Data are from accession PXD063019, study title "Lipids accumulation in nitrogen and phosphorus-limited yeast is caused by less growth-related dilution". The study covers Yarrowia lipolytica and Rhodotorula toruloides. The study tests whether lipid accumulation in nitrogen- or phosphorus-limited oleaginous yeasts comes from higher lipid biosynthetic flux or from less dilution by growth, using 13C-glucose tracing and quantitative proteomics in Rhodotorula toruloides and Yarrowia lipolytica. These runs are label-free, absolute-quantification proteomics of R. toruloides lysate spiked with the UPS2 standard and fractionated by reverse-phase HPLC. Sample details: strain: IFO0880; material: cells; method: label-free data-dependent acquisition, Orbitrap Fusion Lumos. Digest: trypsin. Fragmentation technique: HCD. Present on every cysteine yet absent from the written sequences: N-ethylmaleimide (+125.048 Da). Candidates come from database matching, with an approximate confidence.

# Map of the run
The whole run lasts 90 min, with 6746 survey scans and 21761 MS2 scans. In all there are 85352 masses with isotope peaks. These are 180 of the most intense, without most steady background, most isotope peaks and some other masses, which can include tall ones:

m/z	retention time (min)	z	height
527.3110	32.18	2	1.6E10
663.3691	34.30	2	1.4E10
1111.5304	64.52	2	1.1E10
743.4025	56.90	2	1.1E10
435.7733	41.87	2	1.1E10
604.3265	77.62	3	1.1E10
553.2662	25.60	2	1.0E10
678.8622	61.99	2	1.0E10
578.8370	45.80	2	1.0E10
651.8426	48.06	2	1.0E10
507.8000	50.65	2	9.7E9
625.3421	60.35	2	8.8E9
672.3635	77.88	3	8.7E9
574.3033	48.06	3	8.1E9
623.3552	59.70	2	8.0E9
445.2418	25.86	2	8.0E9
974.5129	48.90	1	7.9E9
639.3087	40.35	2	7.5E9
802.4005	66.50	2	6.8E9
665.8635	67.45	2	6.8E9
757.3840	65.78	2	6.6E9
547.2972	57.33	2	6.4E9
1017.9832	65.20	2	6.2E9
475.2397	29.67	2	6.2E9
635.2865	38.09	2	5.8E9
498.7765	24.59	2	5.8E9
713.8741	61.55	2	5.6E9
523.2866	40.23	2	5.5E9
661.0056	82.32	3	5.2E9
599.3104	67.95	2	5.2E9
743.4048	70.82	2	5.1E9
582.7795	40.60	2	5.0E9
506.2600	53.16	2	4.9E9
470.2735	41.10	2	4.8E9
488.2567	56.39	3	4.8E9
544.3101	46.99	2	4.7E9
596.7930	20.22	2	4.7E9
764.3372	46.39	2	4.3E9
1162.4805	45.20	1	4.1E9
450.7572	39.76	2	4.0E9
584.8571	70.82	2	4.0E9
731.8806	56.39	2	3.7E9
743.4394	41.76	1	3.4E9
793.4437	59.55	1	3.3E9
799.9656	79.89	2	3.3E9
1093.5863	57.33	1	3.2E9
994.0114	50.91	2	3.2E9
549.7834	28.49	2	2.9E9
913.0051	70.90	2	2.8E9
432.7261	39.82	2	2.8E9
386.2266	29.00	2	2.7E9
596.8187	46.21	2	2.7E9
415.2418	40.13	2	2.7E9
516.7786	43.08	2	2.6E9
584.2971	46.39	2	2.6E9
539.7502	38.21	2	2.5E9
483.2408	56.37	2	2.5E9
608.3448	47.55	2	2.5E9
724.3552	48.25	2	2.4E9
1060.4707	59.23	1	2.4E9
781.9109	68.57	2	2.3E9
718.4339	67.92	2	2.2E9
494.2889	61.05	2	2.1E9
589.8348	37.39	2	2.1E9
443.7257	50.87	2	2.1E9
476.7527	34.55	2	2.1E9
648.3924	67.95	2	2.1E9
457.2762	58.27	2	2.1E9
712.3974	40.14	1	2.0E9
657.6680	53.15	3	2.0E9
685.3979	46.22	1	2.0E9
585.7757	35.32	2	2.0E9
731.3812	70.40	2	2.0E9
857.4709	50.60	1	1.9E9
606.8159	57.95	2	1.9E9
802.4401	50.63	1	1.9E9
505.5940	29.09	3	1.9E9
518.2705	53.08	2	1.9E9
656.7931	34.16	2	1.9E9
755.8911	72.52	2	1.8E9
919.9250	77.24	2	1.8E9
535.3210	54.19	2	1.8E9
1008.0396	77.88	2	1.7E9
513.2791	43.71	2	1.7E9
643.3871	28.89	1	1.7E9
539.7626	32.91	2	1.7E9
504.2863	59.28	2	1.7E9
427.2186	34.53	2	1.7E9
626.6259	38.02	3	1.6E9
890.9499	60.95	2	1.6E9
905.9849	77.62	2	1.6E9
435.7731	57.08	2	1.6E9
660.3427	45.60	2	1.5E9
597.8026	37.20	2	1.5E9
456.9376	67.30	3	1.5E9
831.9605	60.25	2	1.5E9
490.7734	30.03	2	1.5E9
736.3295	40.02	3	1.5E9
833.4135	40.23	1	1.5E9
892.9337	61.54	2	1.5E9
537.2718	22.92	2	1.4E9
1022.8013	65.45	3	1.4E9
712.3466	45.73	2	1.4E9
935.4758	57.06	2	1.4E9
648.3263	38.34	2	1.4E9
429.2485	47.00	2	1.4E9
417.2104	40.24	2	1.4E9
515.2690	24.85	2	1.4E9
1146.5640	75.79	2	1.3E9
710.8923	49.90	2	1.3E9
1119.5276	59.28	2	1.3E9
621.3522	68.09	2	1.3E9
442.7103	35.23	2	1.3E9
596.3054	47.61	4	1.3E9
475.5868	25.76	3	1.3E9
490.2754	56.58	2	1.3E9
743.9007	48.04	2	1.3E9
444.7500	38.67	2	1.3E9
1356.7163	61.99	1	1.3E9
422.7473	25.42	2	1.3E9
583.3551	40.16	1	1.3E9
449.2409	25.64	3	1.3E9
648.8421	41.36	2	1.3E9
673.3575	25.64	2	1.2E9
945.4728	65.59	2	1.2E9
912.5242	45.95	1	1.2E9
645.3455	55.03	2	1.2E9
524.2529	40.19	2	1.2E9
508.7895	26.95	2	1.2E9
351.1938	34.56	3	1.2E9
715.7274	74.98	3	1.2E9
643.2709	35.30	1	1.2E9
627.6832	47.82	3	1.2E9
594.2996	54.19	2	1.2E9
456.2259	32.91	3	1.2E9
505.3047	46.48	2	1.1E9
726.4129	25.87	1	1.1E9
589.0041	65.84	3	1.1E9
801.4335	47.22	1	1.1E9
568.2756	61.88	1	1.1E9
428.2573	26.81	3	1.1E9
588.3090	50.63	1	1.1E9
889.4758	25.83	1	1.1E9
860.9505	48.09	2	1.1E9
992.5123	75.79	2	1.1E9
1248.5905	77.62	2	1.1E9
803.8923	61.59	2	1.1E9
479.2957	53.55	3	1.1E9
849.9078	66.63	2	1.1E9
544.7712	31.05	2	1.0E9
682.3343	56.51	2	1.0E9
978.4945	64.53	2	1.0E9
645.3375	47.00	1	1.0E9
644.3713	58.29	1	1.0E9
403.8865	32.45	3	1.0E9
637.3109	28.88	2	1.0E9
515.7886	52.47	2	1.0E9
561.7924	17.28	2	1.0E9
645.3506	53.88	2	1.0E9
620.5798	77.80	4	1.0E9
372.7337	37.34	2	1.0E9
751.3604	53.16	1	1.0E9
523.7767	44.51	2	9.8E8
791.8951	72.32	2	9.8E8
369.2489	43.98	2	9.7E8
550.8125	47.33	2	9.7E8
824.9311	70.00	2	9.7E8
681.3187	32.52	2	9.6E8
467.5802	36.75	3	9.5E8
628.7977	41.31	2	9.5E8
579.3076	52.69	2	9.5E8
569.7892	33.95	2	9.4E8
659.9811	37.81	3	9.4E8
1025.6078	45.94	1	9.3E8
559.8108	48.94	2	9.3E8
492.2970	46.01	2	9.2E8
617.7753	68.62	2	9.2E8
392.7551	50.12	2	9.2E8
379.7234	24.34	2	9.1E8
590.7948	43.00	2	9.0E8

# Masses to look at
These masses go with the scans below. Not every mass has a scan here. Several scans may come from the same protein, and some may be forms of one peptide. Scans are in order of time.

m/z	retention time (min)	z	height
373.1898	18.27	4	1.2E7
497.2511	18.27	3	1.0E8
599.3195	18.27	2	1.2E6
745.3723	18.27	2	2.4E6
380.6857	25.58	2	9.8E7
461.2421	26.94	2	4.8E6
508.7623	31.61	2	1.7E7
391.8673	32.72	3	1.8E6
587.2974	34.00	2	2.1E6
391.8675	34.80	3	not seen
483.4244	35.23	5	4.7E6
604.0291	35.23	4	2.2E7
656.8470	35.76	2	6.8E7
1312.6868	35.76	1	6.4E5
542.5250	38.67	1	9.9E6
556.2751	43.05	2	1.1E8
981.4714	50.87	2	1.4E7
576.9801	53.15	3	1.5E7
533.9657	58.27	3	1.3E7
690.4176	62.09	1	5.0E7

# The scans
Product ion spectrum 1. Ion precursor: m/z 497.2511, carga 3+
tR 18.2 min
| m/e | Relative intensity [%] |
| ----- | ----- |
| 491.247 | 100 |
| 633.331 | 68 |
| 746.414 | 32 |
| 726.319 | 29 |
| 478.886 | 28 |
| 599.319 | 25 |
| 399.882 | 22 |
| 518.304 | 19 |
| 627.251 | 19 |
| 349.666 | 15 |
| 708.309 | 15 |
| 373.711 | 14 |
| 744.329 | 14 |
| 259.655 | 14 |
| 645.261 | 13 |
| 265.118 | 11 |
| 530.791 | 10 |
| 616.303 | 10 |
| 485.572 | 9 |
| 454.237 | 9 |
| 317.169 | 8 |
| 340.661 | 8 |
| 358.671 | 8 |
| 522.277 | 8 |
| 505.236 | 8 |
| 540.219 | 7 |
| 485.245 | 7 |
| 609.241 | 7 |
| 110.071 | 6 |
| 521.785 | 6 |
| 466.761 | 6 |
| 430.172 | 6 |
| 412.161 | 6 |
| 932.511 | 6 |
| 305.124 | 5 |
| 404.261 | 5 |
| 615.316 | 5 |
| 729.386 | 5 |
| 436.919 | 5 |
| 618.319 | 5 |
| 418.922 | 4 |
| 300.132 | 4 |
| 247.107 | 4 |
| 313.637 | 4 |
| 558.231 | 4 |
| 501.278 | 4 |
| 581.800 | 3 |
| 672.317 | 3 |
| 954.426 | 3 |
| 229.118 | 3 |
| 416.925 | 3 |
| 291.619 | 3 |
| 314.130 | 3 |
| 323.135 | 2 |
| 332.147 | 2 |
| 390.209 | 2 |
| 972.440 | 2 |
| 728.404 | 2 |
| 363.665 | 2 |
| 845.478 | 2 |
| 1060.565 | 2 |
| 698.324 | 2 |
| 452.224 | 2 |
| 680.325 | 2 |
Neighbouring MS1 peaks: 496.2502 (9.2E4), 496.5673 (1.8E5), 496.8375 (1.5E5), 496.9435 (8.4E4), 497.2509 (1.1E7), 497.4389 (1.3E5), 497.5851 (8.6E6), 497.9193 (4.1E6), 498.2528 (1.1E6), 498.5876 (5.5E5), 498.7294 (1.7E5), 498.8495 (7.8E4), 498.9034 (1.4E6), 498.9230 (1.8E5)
Putative peptide: EYHQSVIDNTRK (confidence 99%)
From: Pyruvate kinase (FGENESH: predicted gene_3.225, A0A0K3CAL1)
Labelled peaks:
110.071,Imm-H
229.118,int ID
259.655,y4 2+
265.118,a2
314.130,b5-H2O 2+
317.169,y5 2+
323.135,b5 2+
363.665,b6-H2O 2+
373.711,y6 2+
399.882,y10 3+
404.261,y3
412.161,b3-H2O
430.172,b3
452.224,int HQSV
454.237,y11 3+
466.761,y8 2+
491.247,prec-H2O 3+
501.278,y4-NH3
518.304,y4
521.785,y9-H2O 2+
522.277,y9-NH3 2+
530.791,y9 2+
540.219,b4-H2O
558.231,b4
599.319,y10 2+
615.316,y5-H2O
616.303,y5-NH3
627.251,b5-H2O
633.331,y5
645.261,b5
672.317,b11 2+
726.319,b6-H2O
728.404,y6-H2O
729.386,y6-NH3
744.329,b6
746.414,y6
845.478,y7
932.511,y8
954.426,b8-H2O
972.440,b8
1060.565,y9

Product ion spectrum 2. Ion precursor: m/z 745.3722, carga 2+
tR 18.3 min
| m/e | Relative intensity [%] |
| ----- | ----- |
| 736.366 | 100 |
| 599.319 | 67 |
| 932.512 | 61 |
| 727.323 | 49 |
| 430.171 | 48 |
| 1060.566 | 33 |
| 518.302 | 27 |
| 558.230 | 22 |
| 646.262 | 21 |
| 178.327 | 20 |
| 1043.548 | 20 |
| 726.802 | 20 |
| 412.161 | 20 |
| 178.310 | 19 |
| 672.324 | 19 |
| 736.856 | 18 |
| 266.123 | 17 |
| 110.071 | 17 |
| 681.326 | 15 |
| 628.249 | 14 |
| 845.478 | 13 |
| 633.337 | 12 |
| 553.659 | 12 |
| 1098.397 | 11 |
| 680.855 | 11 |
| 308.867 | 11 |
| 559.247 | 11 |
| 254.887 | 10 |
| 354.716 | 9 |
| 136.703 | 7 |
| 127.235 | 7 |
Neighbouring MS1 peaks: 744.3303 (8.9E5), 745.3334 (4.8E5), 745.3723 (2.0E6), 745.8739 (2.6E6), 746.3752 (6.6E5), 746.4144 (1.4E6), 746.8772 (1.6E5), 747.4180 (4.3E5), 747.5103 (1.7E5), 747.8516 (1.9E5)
The same neutral mass as scan 1, at another charge and at about the same time. Recurring here: that scan's b4, b11 2+, y4, y5, y7, y8, y9 and y10 2+.
Putative peptide: EYHQSVIDNTRK (confidence 99%)
From: Pyruvate kinase (FGENESH: predicted gene_3.225, A0A0K3CAL1)
Labelled peaks:
110.071,Imm-H
266.123,int HQ
412.161,b3-H2O
430.171,b3
518.302,y4
558.230,b4
599.319,y10 2+
633.337,y5
672.324,b11 2+
680.855,y11 2+
736.366,prec-H2O 2+
736.856,prec-NH3 2+
845.478,y7
932.512,y8
1043.548,y9-NH3
1060.566,y9

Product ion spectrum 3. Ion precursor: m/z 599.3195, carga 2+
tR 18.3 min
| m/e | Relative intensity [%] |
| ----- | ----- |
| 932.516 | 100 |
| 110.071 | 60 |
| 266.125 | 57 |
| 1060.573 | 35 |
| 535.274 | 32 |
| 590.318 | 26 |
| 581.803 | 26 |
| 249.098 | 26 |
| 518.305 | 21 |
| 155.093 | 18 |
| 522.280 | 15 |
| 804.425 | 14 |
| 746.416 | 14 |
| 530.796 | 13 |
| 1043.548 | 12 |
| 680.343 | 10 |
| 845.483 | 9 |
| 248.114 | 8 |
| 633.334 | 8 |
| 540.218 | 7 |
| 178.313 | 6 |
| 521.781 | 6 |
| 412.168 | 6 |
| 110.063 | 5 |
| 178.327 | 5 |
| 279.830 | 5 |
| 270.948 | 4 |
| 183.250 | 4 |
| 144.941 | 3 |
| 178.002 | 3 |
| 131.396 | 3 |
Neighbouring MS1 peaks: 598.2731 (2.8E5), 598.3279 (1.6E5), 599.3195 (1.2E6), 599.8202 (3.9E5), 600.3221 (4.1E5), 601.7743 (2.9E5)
Compared with scan 2, this peptide measures about 292.11 Da lighter. The two peak together, so the shorter may have broken off the longer in the ion source. Shared peaks include that scan's y4, y5, y7, y8 and y9. Moved by the same mass: scan 2's b4 to 266.125 (b2 here).
Putative peptide: HQSVIDNTRK (confidence 99%)
From: Pyruvate kinase (FGENESH: predicted gene_3.225, A0A0K3CAL1)
Labelled peaks:
110.071,Imm-H
248.114,b2-H2O
249.098,b2-NH3
266.125,b2
518.305,y4
521.781,y9-H2O 2+
522.280,y9-NH3 2+
530.796,y9 2+
590.318,prec-H2O 2+
633.334,y5
746.416,y6
845.483,y7
932.516,y8
1043.548,y9-NH3
1060.573,y9

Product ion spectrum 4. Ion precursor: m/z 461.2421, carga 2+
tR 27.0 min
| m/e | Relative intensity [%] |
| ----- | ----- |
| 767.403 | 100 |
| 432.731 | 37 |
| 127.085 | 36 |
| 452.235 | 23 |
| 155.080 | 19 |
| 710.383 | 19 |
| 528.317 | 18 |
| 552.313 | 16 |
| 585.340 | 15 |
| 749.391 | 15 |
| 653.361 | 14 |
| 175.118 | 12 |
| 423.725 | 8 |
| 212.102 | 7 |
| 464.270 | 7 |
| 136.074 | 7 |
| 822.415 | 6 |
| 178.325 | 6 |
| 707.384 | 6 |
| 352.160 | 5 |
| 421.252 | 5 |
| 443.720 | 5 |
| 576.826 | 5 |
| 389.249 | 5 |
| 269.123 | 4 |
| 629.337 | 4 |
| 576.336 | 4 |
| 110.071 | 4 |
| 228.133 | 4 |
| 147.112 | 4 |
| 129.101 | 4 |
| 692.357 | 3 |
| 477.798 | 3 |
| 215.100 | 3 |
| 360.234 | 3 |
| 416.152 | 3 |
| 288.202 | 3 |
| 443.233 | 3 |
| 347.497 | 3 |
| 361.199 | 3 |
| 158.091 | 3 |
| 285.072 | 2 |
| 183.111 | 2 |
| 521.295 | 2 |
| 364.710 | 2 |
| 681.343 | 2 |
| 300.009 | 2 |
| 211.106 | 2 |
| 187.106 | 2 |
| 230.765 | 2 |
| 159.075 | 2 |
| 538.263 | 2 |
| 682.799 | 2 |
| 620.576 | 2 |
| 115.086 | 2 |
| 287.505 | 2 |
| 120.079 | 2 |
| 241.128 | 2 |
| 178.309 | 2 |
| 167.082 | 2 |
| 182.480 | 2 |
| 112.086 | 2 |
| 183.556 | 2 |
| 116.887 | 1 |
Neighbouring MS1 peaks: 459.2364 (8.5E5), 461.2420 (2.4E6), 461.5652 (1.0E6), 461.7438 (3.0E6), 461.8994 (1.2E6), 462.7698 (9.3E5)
Putative peptide: GPGGTYTIR (confidence 99%)
From: RHTO0S06e10418g1_1 (RHTO0S_06e10418g, A0A061AY49)
Labelled peaks:
112.086,Imm-R-NH3
127.085,a2
136.074,Imm-Y
155.080,b2
158.091,y1-NH3
159.075,int GT
175.118,y1
212.102,b3
241.128,a4
269.123,b4
288.202,y2
352.160,b5-H2O
389.249,y3
423.725,y8-H2O 2+
432.731,y8 2+
452.235,prec-H2O 2+
552.313,y4
653.361,y5
710.383,y6
749.391,y7-H2O
767.403,y7

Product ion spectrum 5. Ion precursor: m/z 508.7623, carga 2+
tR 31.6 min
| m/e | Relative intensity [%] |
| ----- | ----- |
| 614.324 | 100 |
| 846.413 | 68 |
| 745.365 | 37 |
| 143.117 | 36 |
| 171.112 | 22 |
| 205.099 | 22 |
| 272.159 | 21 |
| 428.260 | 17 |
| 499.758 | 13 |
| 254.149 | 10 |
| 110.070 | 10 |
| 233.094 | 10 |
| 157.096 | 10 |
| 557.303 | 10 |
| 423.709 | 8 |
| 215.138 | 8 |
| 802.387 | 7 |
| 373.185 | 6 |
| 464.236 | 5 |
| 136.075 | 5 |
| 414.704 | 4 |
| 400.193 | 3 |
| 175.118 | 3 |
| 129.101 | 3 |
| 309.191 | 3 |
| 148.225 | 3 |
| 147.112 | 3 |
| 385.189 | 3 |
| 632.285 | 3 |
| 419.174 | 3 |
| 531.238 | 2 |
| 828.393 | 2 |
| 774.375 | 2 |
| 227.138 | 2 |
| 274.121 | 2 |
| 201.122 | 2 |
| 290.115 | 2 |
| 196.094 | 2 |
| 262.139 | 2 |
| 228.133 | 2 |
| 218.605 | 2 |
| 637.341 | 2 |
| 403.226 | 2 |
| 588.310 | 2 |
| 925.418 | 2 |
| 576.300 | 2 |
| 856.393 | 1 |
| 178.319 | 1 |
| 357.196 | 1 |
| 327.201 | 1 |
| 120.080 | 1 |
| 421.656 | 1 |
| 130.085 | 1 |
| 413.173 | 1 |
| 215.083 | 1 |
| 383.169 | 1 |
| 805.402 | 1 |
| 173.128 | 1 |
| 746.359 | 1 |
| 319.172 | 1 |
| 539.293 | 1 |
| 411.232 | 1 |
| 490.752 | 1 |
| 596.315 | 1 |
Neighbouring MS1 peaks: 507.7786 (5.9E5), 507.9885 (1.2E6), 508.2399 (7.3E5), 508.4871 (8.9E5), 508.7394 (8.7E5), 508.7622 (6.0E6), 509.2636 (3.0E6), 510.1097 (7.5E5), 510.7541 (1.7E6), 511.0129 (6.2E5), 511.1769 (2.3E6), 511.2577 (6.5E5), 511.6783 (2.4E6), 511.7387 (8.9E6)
Putative peptide: AVTMGEGRPV (confidence 99%)
From: Pyruvate kinase (FGENESH: predicted gene_3.225, A0A0K3CAL1)
Labelled peaks:
143.117,a2
171.112,b2
173.128,int VT-CO
201.122,int VT
205.099,int TM-CO
215.083,int TM-H2O
215.138,y2
233.094,int TM
254.149,b3-H2O
272.159,b3
290.115,int TMG
373.185,y7 2+
385.189,b4-H2O
400.193,int GEGR
411.232,y4-NH3
414.704,y8-H2O 2+
423.709,y8 2+
428.260,y4
464.236,y9-H2O 2+
499.758,prec-H2O 2+
539.293,y5-H2O
557.303,y5
596.315,y6-H2O
614.324,y6
745.365,y7
802.387,b8
828.393,y8-H2O
846.413,y8

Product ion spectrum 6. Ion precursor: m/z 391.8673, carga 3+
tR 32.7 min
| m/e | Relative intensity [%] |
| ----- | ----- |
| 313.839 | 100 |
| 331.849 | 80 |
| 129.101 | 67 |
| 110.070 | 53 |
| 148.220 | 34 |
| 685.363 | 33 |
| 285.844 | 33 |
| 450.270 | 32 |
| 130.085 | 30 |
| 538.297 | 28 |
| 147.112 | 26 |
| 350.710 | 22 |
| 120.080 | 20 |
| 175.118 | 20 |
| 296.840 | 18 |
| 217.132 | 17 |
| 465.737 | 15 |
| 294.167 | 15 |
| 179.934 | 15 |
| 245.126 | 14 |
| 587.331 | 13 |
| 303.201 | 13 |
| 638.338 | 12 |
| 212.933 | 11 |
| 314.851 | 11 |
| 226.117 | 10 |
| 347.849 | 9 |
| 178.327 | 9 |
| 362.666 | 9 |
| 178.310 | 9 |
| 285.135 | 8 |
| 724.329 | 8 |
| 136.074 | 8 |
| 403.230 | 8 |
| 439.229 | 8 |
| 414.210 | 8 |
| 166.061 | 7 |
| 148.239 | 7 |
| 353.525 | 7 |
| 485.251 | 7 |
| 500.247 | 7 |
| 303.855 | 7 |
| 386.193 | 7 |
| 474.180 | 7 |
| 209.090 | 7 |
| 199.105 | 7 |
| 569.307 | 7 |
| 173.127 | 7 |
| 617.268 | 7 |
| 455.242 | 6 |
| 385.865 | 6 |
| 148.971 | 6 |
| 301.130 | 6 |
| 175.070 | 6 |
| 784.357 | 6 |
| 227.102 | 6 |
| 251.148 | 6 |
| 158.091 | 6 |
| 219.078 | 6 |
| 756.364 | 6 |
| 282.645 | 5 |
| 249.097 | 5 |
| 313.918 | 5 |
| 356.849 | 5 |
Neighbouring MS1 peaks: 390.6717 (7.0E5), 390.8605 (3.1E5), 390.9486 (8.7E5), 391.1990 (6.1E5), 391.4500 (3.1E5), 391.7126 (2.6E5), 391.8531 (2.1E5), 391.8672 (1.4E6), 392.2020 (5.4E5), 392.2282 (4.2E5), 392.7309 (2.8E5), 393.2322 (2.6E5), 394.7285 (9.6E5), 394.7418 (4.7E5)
Putative peptide: DKDDLHFGVK (confidence 99%)
From: Pyruvate kinase (FGENESH: predicted gene_3.225, A0A0K3CAL1)
Labelled peaks:
110.070,Imm-H
120.080,Imm-F
129.101,y1-H2O
130.085,y1-NH3
147.112,y1
226.117,b2-H2O
227.102,b2-NH3
285.135,b5-H2O 2+
294.167,y5 2+
303.201,y3
350.710,y6 2+
353.525,y9 3+
362.666,b6 2+
385.865,prec-H2O 3+
386.193,prec-NH3 3+
450.270,y4
455.242,int LHFG
465.737,y8 2+
474.180,b4
587.331,y5
724.329,b6

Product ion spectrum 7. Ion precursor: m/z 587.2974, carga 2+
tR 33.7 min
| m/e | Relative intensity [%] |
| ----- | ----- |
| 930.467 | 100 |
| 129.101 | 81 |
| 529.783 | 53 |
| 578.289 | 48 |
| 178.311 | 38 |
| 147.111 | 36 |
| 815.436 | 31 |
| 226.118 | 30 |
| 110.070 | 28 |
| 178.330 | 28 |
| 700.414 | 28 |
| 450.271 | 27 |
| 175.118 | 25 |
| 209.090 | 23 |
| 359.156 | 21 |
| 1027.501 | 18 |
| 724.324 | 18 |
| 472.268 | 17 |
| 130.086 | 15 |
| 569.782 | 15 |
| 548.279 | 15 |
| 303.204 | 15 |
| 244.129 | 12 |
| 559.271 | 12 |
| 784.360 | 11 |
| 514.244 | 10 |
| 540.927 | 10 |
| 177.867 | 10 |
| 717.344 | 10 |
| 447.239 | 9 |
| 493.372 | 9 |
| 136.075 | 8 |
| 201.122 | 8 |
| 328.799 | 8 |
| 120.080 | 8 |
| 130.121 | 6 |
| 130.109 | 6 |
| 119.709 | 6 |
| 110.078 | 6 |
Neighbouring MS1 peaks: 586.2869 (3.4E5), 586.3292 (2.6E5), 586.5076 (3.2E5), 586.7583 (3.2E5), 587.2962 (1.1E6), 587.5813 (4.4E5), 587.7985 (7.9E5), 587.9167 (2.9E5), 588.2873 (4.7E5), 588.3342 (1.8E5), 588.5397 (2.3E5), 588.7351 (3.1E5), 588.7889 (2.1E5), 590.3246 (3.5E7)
Same neutral mass as scan 6, in a different charge state. Recurring here: that scan's b6, y1, y3 and y4.
Putative peptide: DKDDLHFGVK (confidence 99%)
From: Pyruvate kinase (FGENESH: predicted gene_3.225, A0A0K3CAL1)
Labelled peaks:
110.070,Imm-H
120.080,Imm-F
129.101,y1-H2O
130.086,y1-NH3
147.111,y1
226.118,b2-H2O
244.129,b2
303.204,y3
359.156,b3
450.271,y4
514.244,b9 2+
529.783,y9 2+
578.289,prec-H2O 2+
700.414,y6
724.324,b6
815.436,y7
930.467,y8

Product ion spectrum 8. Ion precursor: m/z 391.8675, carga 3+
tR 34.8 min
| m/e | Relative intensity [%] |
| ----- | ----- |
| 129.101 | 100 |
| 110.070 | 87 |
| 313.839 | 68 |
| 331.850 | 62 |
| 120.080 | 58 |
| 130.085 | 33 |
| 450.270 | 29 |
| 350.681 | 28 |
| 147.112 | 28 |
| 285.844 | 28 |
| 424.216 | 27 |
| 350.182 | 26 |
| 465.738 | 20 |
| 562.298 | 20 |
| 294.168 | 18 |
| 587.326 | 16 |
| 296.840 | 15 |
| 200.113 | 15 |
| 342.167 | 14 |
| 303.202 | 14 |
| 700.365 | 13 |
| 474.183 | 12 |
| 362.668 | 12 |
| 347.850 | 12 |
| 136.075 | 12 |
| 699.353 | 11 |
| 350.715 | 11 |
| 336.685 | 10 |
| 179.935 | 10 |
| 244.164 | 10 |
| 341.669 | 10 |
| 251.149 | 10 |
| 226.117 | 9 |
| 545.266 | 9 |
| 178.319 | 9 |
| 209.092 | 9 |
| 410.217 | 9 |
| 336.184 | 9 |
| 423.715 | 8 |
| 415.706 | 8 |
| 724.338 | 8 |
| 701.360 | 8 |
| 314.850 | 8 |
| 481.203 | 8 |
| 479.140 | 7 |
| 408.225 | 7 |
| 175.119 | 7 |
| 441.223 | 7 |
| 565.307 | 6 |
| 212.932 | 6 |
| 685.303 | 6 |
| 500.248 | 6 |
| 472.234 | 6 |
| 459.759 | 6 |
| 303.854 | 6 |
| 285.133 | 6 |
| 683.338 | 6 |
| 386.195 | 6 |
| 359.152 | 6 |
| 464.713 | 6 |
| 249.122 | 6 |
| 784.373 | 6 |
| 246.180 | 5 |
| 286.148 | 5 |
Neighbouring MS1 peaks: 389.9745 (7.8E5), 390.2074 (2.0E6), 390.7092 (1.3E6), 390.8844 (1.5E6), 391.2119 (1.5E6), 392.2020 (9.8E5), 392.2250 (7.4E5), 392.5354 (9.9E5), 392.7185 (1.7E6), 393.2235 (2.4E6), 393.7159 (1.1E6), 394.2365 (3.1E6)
The same neutral mass as scan 7, at another charge. The peaks in common include that scan's b3, b6, y1, y3 and y4.
Putative peptide: DKDDLHFGVK (confidence 99%)
From: Pyruvate kinase (FGENESH: predicted gene_3.225, A0A0K3CAL1)
Labelled peaks:
110.070,Imm-H
120.080,Imm-F
129.101,y1-H2O
130.085,y1-NH3
147.112,y1
226.117,b2-H2O
246.180,y2
285.133,b5-H2O 2+
294.168,y5 2+
303.202,y3
350.715,y6 2+
359.152,b3
362.668,b6 2+
386.195,prec-NH3 3+
408.225,y7 2+
441.223,int HFGV
450.270,y4
464.713,b8 2+
465.738,y8 2+
474.183,b4
481.203,int DDLH
587.326,y5
724.338,b6

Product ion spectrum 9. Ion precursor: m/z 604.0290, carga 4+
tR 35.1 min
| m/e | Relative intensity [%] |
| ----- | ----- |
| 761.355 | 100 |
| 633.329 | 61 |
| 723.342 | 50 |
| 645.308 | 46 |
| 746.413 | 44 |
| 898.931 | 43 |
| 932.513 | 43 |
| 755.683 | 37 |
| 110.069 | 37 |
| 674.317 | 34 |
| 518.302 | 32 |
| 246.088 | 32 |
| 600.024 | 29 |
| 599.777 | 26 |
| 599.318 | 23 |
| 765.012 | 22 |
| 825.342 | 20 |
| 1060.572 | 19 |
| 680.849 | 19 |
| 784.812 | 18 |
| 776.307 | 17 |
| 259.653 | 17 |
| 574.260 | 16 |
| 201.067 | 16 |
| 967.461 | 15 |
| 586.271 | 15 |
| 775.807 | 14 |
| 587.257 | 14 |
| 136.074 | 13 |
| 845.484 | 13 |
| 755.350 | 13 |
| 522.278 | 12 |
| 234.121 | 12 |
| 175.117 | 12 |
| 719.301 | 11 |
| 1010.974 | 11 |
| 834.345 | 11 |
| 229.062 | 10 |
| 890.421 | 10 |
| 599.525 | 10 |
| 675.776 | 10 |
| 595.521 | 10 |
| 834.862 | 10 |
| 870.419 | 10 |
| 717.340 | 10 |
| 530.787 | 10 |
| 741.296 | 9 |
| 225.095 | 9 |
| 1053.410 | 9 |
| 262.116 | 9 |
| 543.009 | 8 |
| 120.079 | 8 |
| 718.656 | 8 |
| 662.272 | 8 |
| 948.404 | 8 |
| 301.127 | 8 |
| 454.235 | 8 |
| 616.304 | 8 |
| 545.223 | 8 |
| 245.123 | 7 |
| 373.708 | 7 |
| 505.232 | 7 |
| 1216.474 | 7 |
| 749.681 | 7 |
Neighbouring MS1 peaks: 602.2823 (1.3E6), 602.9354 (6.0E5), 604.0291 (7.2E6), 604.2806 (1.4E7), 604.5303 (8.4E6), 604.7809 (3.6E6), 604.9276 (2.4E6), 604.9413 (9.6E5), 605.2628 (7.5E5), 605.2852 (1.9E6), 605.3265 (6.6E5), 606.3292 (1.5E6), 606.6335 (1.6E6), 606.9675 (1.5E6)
Relative to scan 1, this peptide measures about 923.36 Da heavier. The peaks in common include that scan's y6, y6 2+, y7, y8, y9, y9 2+, y10 2+ and y11 3+. Shifted by that mass, divided by the ion's charge: scan 1's b5 2+ to 784.812 (b13 2+ here).
Putative peptide: MNFSHGSYEYHQSVIDNTRK (confidence 99%)
From: Pyruvate kinase (FGENESH: predicted gene_3.225, A0A0K3CAL1)
Labelled peaks:
110.069,Imm-H
120.079,Imm-F
136.074,Imm-Y
225.095,int SH
229.062,b2-NH3
234.121,int NF-CO
246.088,b2
259.653,y4 2+
262.116,int NF
301.127,int YH
373.708,y6 2+
454.235,y11 3+
518.302,y4
522.278,y9-NH3 2+
530.787,y9 2+
599.318,y10 2+
599.525,prec-H2O 4+
599.777,prec-NH3 4+
600.024,prec-NH3 4+ iso1
616.304,y5-NH3
633.329,y5
645.308,y16 3+
674.317,y17 3+
680.849,y11 2+
723.342,y18 3+
741.296,b12 2+
746.413,y6
761.355,y19 3+
775.807,b13-H2O 2+
776.307,b13-NH3 2+
784.812,b13 2+
825.342,b14-H2O 2+
834.345,b14 2+
845.484,y7
870.419,y14 2+
890.421,y15-NH3 2+
898.931,y15 2+
932.513,y8
948.404,b16 2+
967.461,y16 2+
1010.974,y17 2+
1053.410,b9
1060.572,y9
1216.474,b10

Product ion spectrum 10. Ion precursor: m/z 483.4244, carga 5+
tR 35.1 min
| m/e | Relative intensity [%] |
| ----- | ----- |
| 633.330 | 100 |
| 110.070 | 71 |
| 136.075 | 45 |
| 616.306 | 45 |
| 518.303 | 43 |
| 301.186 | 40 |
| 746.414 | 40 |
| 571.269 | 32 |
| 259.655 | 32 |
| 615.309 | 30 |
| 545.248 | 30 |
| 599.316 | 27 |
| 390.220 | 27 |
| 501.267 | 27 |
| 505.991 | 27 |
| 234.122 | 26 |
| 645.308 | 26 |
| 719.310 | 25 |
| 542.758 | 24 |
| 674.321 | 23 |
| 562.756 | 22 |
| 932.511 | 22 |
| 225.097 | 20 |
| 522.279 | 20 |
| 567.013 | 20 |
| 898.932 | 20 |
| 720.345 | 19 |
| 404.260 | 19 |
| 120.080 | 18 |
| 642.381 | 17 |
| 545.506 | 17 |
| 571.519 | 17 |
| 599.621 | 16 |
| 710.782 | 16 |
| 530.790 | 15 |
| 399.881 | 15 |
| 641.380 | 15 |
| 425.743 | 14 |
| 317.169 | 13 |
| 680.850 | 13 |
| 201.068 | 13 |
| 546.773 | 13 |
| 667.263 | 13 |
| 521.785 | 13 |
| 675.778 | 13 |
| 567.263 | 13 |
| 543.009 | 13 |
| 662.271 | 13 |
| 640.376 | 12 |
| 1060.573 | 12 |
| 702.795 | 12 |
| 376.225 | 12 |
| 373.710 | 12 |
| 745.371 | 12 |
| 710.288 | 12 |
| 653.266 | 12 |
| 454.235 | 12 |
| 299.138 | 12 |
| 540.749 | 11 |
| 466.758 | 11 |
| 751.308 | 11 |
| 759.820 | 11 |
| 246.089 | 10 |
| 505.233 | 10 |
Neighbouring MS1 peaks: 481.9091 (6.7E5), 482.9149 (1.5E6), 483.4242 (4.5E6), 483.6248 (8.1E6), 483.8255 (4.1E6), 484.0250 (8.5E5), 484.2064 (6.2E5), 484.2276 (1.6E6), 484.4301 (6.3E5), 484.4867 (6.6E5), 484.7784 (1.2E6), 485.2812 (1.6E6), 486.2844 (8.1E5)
The same neutral mass as scan 9, in a different charge state and at about the same time. Shared peaks include scan 9's y9, y9 2+, y10 2+, y11 2+, y11 3+, y15 2+, y16 3+ and y17 3+.
Putative peptide: MNFSHGSYEYHQSVIDNTRK (confidence 99%)
From: Pyruvate kinase (FGENESH: predicted gene_3.225, A0A0K3CAL1)
Labelled peaks:
110.070,Imm-H
120.080,Imm-F
136.075,Imm-Y
225.097,int SH
246.089,b2
259.655,y4 2+
317.169,y5 2+
373.710,y6 2+
399.881,y10 3+
404.260,y3
454.235,y11 3+
466.758,y8 2+
518.303,y4
521.785,y9-H2O 2+
522.279,y9-NH3 2+
530.790,y9 2+
599.316,y10 2+
599.621,y15 3+
616.306,y5-NH3
633.330,y5
645.308,y16 3+
674.321,y17 3+
680.850,y11 2+
745.371,y12 2+
746.414,y6
898.932,y15 2+
932.511,y8
1060.573,y9

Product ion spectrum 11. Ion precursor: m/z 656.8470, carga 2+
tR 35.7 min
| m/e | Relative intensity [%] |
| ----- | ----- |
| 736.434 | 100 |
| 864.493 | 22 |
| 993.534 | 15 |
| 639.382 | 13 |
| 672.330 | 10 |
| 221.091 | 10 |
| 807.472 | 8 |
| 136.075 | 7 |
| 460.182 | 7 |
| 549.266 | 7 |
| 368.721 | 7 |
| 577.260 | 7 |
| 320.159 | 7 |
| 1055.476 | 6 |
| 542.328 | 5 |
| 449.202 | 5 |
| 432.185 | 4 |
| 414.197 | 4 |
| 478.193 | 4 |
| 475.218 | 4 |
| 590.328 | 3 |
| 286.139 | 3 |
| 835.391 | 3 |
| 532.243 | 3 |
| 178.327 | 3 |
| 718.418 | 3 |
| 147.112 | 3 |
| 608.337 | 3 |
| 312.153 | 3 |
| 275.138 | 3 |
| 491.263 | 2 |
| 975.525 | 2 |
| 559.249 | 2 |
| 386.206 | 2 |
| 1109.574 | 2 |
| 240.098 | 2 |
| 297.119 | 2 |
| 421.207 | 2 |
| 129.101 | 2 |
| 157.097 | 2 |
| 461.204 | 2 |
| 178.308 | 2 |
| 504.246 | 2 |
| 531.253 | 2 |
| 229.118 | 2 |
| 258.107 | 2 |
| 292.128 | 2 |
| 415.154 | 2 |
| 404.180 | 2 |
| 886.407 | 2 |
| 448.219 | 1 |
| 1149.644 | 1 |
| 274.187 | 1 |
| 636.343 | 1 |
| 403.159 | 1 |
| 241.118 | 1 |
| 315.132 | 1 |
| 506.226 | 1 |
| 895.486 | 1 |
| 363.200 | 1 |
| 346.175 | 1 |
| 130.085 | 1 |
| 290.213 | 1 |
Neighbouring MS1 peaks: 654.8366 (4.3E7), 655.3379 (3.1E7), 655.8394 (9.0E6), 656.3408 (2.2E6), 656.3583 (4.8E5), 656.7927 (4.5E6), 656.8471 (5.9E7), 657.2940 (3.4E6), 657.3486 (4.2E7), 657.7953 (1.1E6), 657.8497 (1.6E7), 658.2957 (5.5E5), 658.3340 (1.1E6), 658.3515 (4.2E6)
Putative peptide: YGVEGAPPPAQVK (confidence 99%)
From: RHTO0S01e06194g1_1 (RHTO0S_01e06194g, A0A061AF27)
Labelled peaks:
129.101,y1-H2O
130.085,y1-NH3
136.075,Imm-Y
147.112,y1
157.097,int GV
221.091,b2
229.118,int VE
286.139,int GVE
320.159,b3
363.200,int APPP
368.721,y7 2+
421.207,a4
449.202,b4
491.263,int PPPAQ
506.226,b5
542.328,y5
549.266,a6
559.249,b6-H2O
577.260,b6
590.328,int PPPAQV
639.382,y6
736.434,y7
807.472,y8
864.493,y9
975.525,y10-H2O
993.534,y10
Probably co-isolated: EQGYYPADDVR (2+, m/z 656.79): b2 258.107, y2 274.187, b3 315.132, b4 478.193, y6 672.330, y7 835.391, y9 1055.476

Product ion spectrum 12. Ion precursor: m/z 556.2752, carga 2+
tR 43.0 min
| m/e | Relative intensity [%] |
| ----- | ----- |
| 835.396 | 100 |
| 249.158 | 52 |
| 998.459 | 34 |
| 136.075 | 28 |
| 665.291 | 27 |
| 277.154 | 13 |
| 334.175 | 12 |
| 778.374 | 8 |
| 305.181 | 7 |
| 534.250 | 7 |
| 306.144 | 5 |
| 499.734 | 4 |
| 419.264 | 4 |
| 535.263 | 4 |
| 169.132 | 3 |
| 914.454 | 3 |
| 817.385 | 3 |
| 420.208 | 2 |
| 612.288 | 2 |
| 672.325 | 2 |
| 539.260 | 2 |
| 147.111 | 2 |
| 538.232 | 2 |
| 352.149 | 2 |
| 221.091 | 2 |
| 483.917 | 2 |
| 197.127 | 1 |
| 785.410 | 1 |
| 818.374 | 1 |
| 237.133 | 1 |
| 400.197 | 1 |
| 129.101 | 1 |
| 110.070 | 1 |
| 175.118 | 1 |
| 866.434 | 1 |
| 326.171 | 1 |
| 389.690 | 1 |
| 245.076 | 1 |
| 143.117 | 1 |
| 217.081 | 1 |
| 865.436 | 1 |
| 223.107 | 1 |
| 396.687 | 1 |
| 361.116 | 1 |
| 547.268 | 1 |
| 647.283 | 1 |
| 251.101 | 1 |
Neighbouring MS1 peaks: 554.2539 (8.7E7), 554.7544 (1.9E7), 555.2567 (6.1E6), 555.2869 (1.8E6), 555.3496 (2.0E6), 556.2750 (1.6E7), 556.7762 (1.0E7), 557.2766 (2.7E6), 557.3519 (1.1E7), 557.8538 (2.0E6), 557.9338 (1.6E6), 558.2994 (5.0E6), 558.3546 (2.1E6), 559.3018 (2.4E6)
Putative peptide: IYGIMNDGTK (confidence 99%)
From: RHTO0S25e01310g1_1 (RHTO0S_25e01310g, A0A061BMV2)
Labelled peaks:
129.101,y1-H2O
136.075,Imm-Y
147.111,y1
221.091,int YG
249.158,a2
277.154,b2
305.181,y3
334.175,b3
361.116,int MND
389.690,y7 2+
420.208,y4
499.734,y9 2+
534.250,y5
547.268,prec-H2O 2+
647.283,y6-H2O
665.291,y6
778.374,y7
817.385,y8-H2O
818.374,y8-NH3
835.396,y8
998.459,y9

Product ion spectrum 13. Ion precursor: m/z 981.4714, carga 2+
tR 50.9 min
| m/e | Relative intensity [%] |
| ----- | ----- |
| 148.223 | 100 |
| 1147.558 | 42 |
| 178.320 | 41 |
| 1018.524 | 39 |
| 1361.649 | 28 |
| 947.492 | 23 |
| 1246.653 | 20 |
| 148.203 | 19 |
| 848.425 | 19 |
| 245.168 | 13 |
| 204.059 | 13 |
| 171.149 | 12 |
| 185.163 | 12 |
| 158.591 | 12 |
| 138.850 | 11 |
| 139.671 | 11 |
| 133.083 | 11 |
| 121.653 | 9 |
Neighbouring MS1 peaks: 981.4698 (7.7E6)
Putative peptide: IGSDEVDVEAVNNGTLSSR (confidence 90%)
From: Pyruvate kinase (FGENESH: predicted gene_3.225, A0A0K3CAL1)
Labelled peaks:
848.425,y8
947.492,y9
1018.524,y10
1147.558,y11
1246.653,y12
1361.649,y13

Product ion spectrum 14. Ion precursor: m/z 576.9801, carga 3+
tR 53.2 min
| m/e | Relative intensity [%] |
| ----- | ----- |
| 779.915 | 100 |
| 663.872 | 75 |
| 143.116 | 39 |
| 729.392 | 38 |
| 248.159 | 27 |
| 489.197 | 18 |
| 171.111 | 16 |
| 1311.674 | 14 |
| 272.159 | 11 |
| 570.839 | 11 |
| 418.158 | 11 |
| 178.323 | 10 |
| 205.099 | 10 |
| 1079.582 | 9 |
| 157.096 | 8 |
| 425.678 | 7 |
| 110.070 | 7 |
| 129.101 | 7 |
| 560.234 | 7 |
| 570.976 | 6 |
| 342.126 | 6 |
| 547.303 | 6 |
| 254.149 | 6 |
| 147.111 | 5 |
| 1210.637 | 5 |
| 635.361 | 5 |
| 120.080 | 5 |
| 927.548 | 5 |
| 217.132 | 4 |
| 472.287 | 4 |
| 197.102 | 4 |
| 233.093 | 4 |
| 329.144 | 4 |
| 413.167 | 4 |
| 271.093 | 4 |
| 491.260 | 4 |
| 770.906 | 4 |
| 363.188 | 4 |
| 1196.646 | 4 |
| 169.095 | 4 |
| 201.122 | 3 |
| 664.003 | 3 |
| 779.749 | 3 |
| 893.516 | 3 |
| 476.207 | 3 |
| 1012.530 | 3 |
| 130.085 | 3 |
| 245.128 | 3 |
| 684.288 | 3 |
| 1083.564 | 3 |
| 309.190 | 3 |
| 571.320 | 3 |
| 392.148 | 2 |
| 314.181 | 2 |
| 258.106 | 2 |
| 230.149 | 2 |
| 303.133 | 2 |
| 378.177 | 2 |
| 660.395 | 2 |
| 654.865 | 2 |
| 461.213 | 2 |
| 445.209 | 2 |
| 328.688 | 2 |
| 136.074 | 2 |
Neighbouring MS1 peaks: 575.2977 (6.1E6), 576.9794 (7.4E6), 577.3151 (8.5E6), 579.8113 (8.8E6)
Relative to scan 5, the neutral mass is about 712.41 Da heavier. Shared peaks include scan 5's b2 and b3. Moved by the same mass, divided by the ion's charge: that scan's y2 to 927.548 (y9 here), y7 2+ to 729.392 (y14 2+ here), y8 2+ to 779.915 (y15 2+ here).
Putative peptide: AVTMGEGRPVAIALDTK (confidence 99%)
From: Pyruvate kinase (FGENESH: predicted gene_3.225, A0A0K3CAL1)
Labelled peaks:
129.101,y1-H2O
130.085,y1-NH3
143.116,a2
147.111,y1
171.111,b2
201.122,int VT
205.099,int TM-CO
230.149,y2-H2O
233.093,int TM
248.159,y2
254.149,b3-H2O
272.159,b3
363.188,y3
547.303,y5
570.839,y11 2+
570.976,prec-H2O 3+
635.361,y12 2+
654.865,y13-H2O 2+
660.395,y6
663.872,y13 2+
729.392,y14 2+
770.906,y15-H2O 2+
779.915,y15 2+
927.548,y9

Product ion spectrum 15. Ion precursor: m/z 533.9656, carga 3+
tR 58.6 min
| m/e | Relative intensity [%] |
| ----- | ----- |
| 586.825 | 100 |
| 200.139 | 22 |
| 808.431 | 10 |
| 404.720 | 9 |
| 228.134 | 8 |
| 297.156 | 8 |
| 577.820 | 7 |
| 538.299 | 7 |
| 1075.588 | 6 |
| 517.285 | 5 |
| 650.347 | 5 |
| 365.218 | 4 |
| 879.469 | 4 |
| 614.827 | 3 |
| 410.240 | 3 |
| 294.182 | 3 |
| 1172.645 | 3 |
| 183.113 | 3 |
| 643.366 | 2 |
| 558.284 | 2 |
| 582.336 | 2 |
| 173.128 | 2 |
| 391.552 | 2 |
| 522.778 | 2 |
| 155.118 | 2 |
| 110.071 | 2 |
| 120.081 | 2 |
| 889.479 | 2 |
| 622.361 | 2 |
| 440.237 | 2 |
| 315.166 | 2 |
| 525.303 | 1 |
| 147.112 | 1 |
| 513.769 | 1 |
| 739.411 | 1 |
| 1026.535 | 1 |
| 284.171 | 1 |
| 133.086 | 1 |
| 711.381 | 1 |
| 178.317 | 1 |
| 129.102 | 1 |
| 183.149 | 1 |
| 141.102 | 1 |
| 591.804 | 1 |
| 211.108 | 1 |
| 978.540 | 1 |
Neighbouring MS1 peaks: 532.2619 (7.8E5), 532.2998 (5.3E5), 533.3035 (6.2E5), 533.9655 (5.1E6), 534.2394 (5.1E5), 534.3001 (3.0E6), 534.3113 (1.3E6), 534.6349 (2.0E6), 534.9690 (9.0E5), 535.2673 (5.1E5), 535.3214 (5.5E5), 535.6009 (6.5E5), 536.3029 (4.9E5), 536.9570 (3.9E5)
Putative peptide: NLSIPPVAPEGLQHK (confidence 99%)
From: Pyruvate kinase (FGENESH: predicted gene_3.225, A0A0K3CAL1)
Labelled peaks:
110.071,Imm-H
129.102,y1-H2O
147.112,y1
200.139,a2
211.108,b2-NH3
228.134,b2
284.171,y2
294.182,int PPV
297.156,b3-H2O
315.166,b3
365.218,int PPVA
404.720,y7 2+
410.240,b4-H2O
440.237,y8 2+
525.303,b5
538.299,y10 2+
577.820,y11-H2O 2+
582.336,y5
586.825,y11 2+
622.361,b6
643.366,y12 2+
711.381,y6
808.431,y7
879.469,y8
978.540,y9
1075.588,b11
1172.645,y11

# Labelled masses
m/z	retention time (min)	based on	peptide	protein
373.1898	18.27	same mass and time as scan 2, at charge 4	EYHQSVIDNTRK	Pyruvate kinase (A0A0K3CAL1)
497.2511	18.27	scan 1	EYHQSVIDNTRK	Pyruvate kinase (A0A0K3CAL1)
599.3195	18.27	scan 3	HQSVIDNTRK	Pyruvate kinase (A0A0K3CAL1)
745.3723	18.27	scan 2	EYHQSVIDNTRK	Pyruvate kinase (A0A0K3CAL1)
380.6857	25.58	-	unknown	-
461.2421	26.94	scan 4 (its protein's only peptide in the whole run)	GPGGTYTIR	RHTO0S06e10418g1_1 (A0A061AY49) (rests on one peptide)
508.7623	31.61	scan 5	AVTMGEGRPV	Pyruvate kinase (A0A0K3CAL1)
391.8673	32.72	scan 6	DKDDLHFGVK	Pyruvate kinase (A0A0K3CAL1)
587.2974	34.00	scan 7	DKDDLHFGVK	Pyruvate kinase (A0A0K3CAL1)
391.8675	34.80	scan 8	DKDDLHFGVK	Pyruvate kinase (A0A0K3CAL1)
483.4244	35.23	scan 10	MNFSHGSYEYHQSVIDNTRK	Pyruvate kinase (A0A0K3CAL1)
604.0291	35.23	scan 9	MNFSHGSYEYHQSVIDNTRK	Pyruvate kinase (A0A0K3CAL1)
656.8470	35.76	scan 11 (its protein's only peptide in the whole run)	YGVEGAPPPAQVK	RHTO0S01e06194g1_1 (A0A061AF27) (rests on one peptide)
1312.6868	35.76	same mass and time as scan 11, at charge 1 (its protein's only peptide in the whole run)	YGVEGAPPPAQVK	RHTO0S01e06194g1_1 (A0A061AF27) (rests on one peptide)
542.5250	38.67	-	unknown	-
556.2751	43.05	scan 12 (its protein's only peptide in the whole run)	IYGIMNDGTK	RHTO0S25e01310g1_1 (A0A061BMV2) (rests on one peptide)
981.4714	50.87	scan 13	IGSDEVDVEAVNNGTLSSR	Pyruvate kinase (A0A0K3CAL1)
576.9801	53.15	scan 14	AVTMGEGRPVAIALDTK	Pyruvate kinase (A0A0K3CAL1)
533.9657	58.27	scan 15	NLSIPPVAPEGLQHK	Pyruvate kinase (A0A0K3CAL1)
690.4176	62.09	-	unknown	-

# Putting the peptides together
- Scans 1, 2, 3, 5, 6, 7, 8, 9, 10, 13, 14 and 15: 8 peptides of Pyruvate kinase (FGENESH: predicted gene_3.225, A0A0K3CAL1). These scans cover residues 16-30, 64-100, 171-189 and 208-217 of its 529 residues.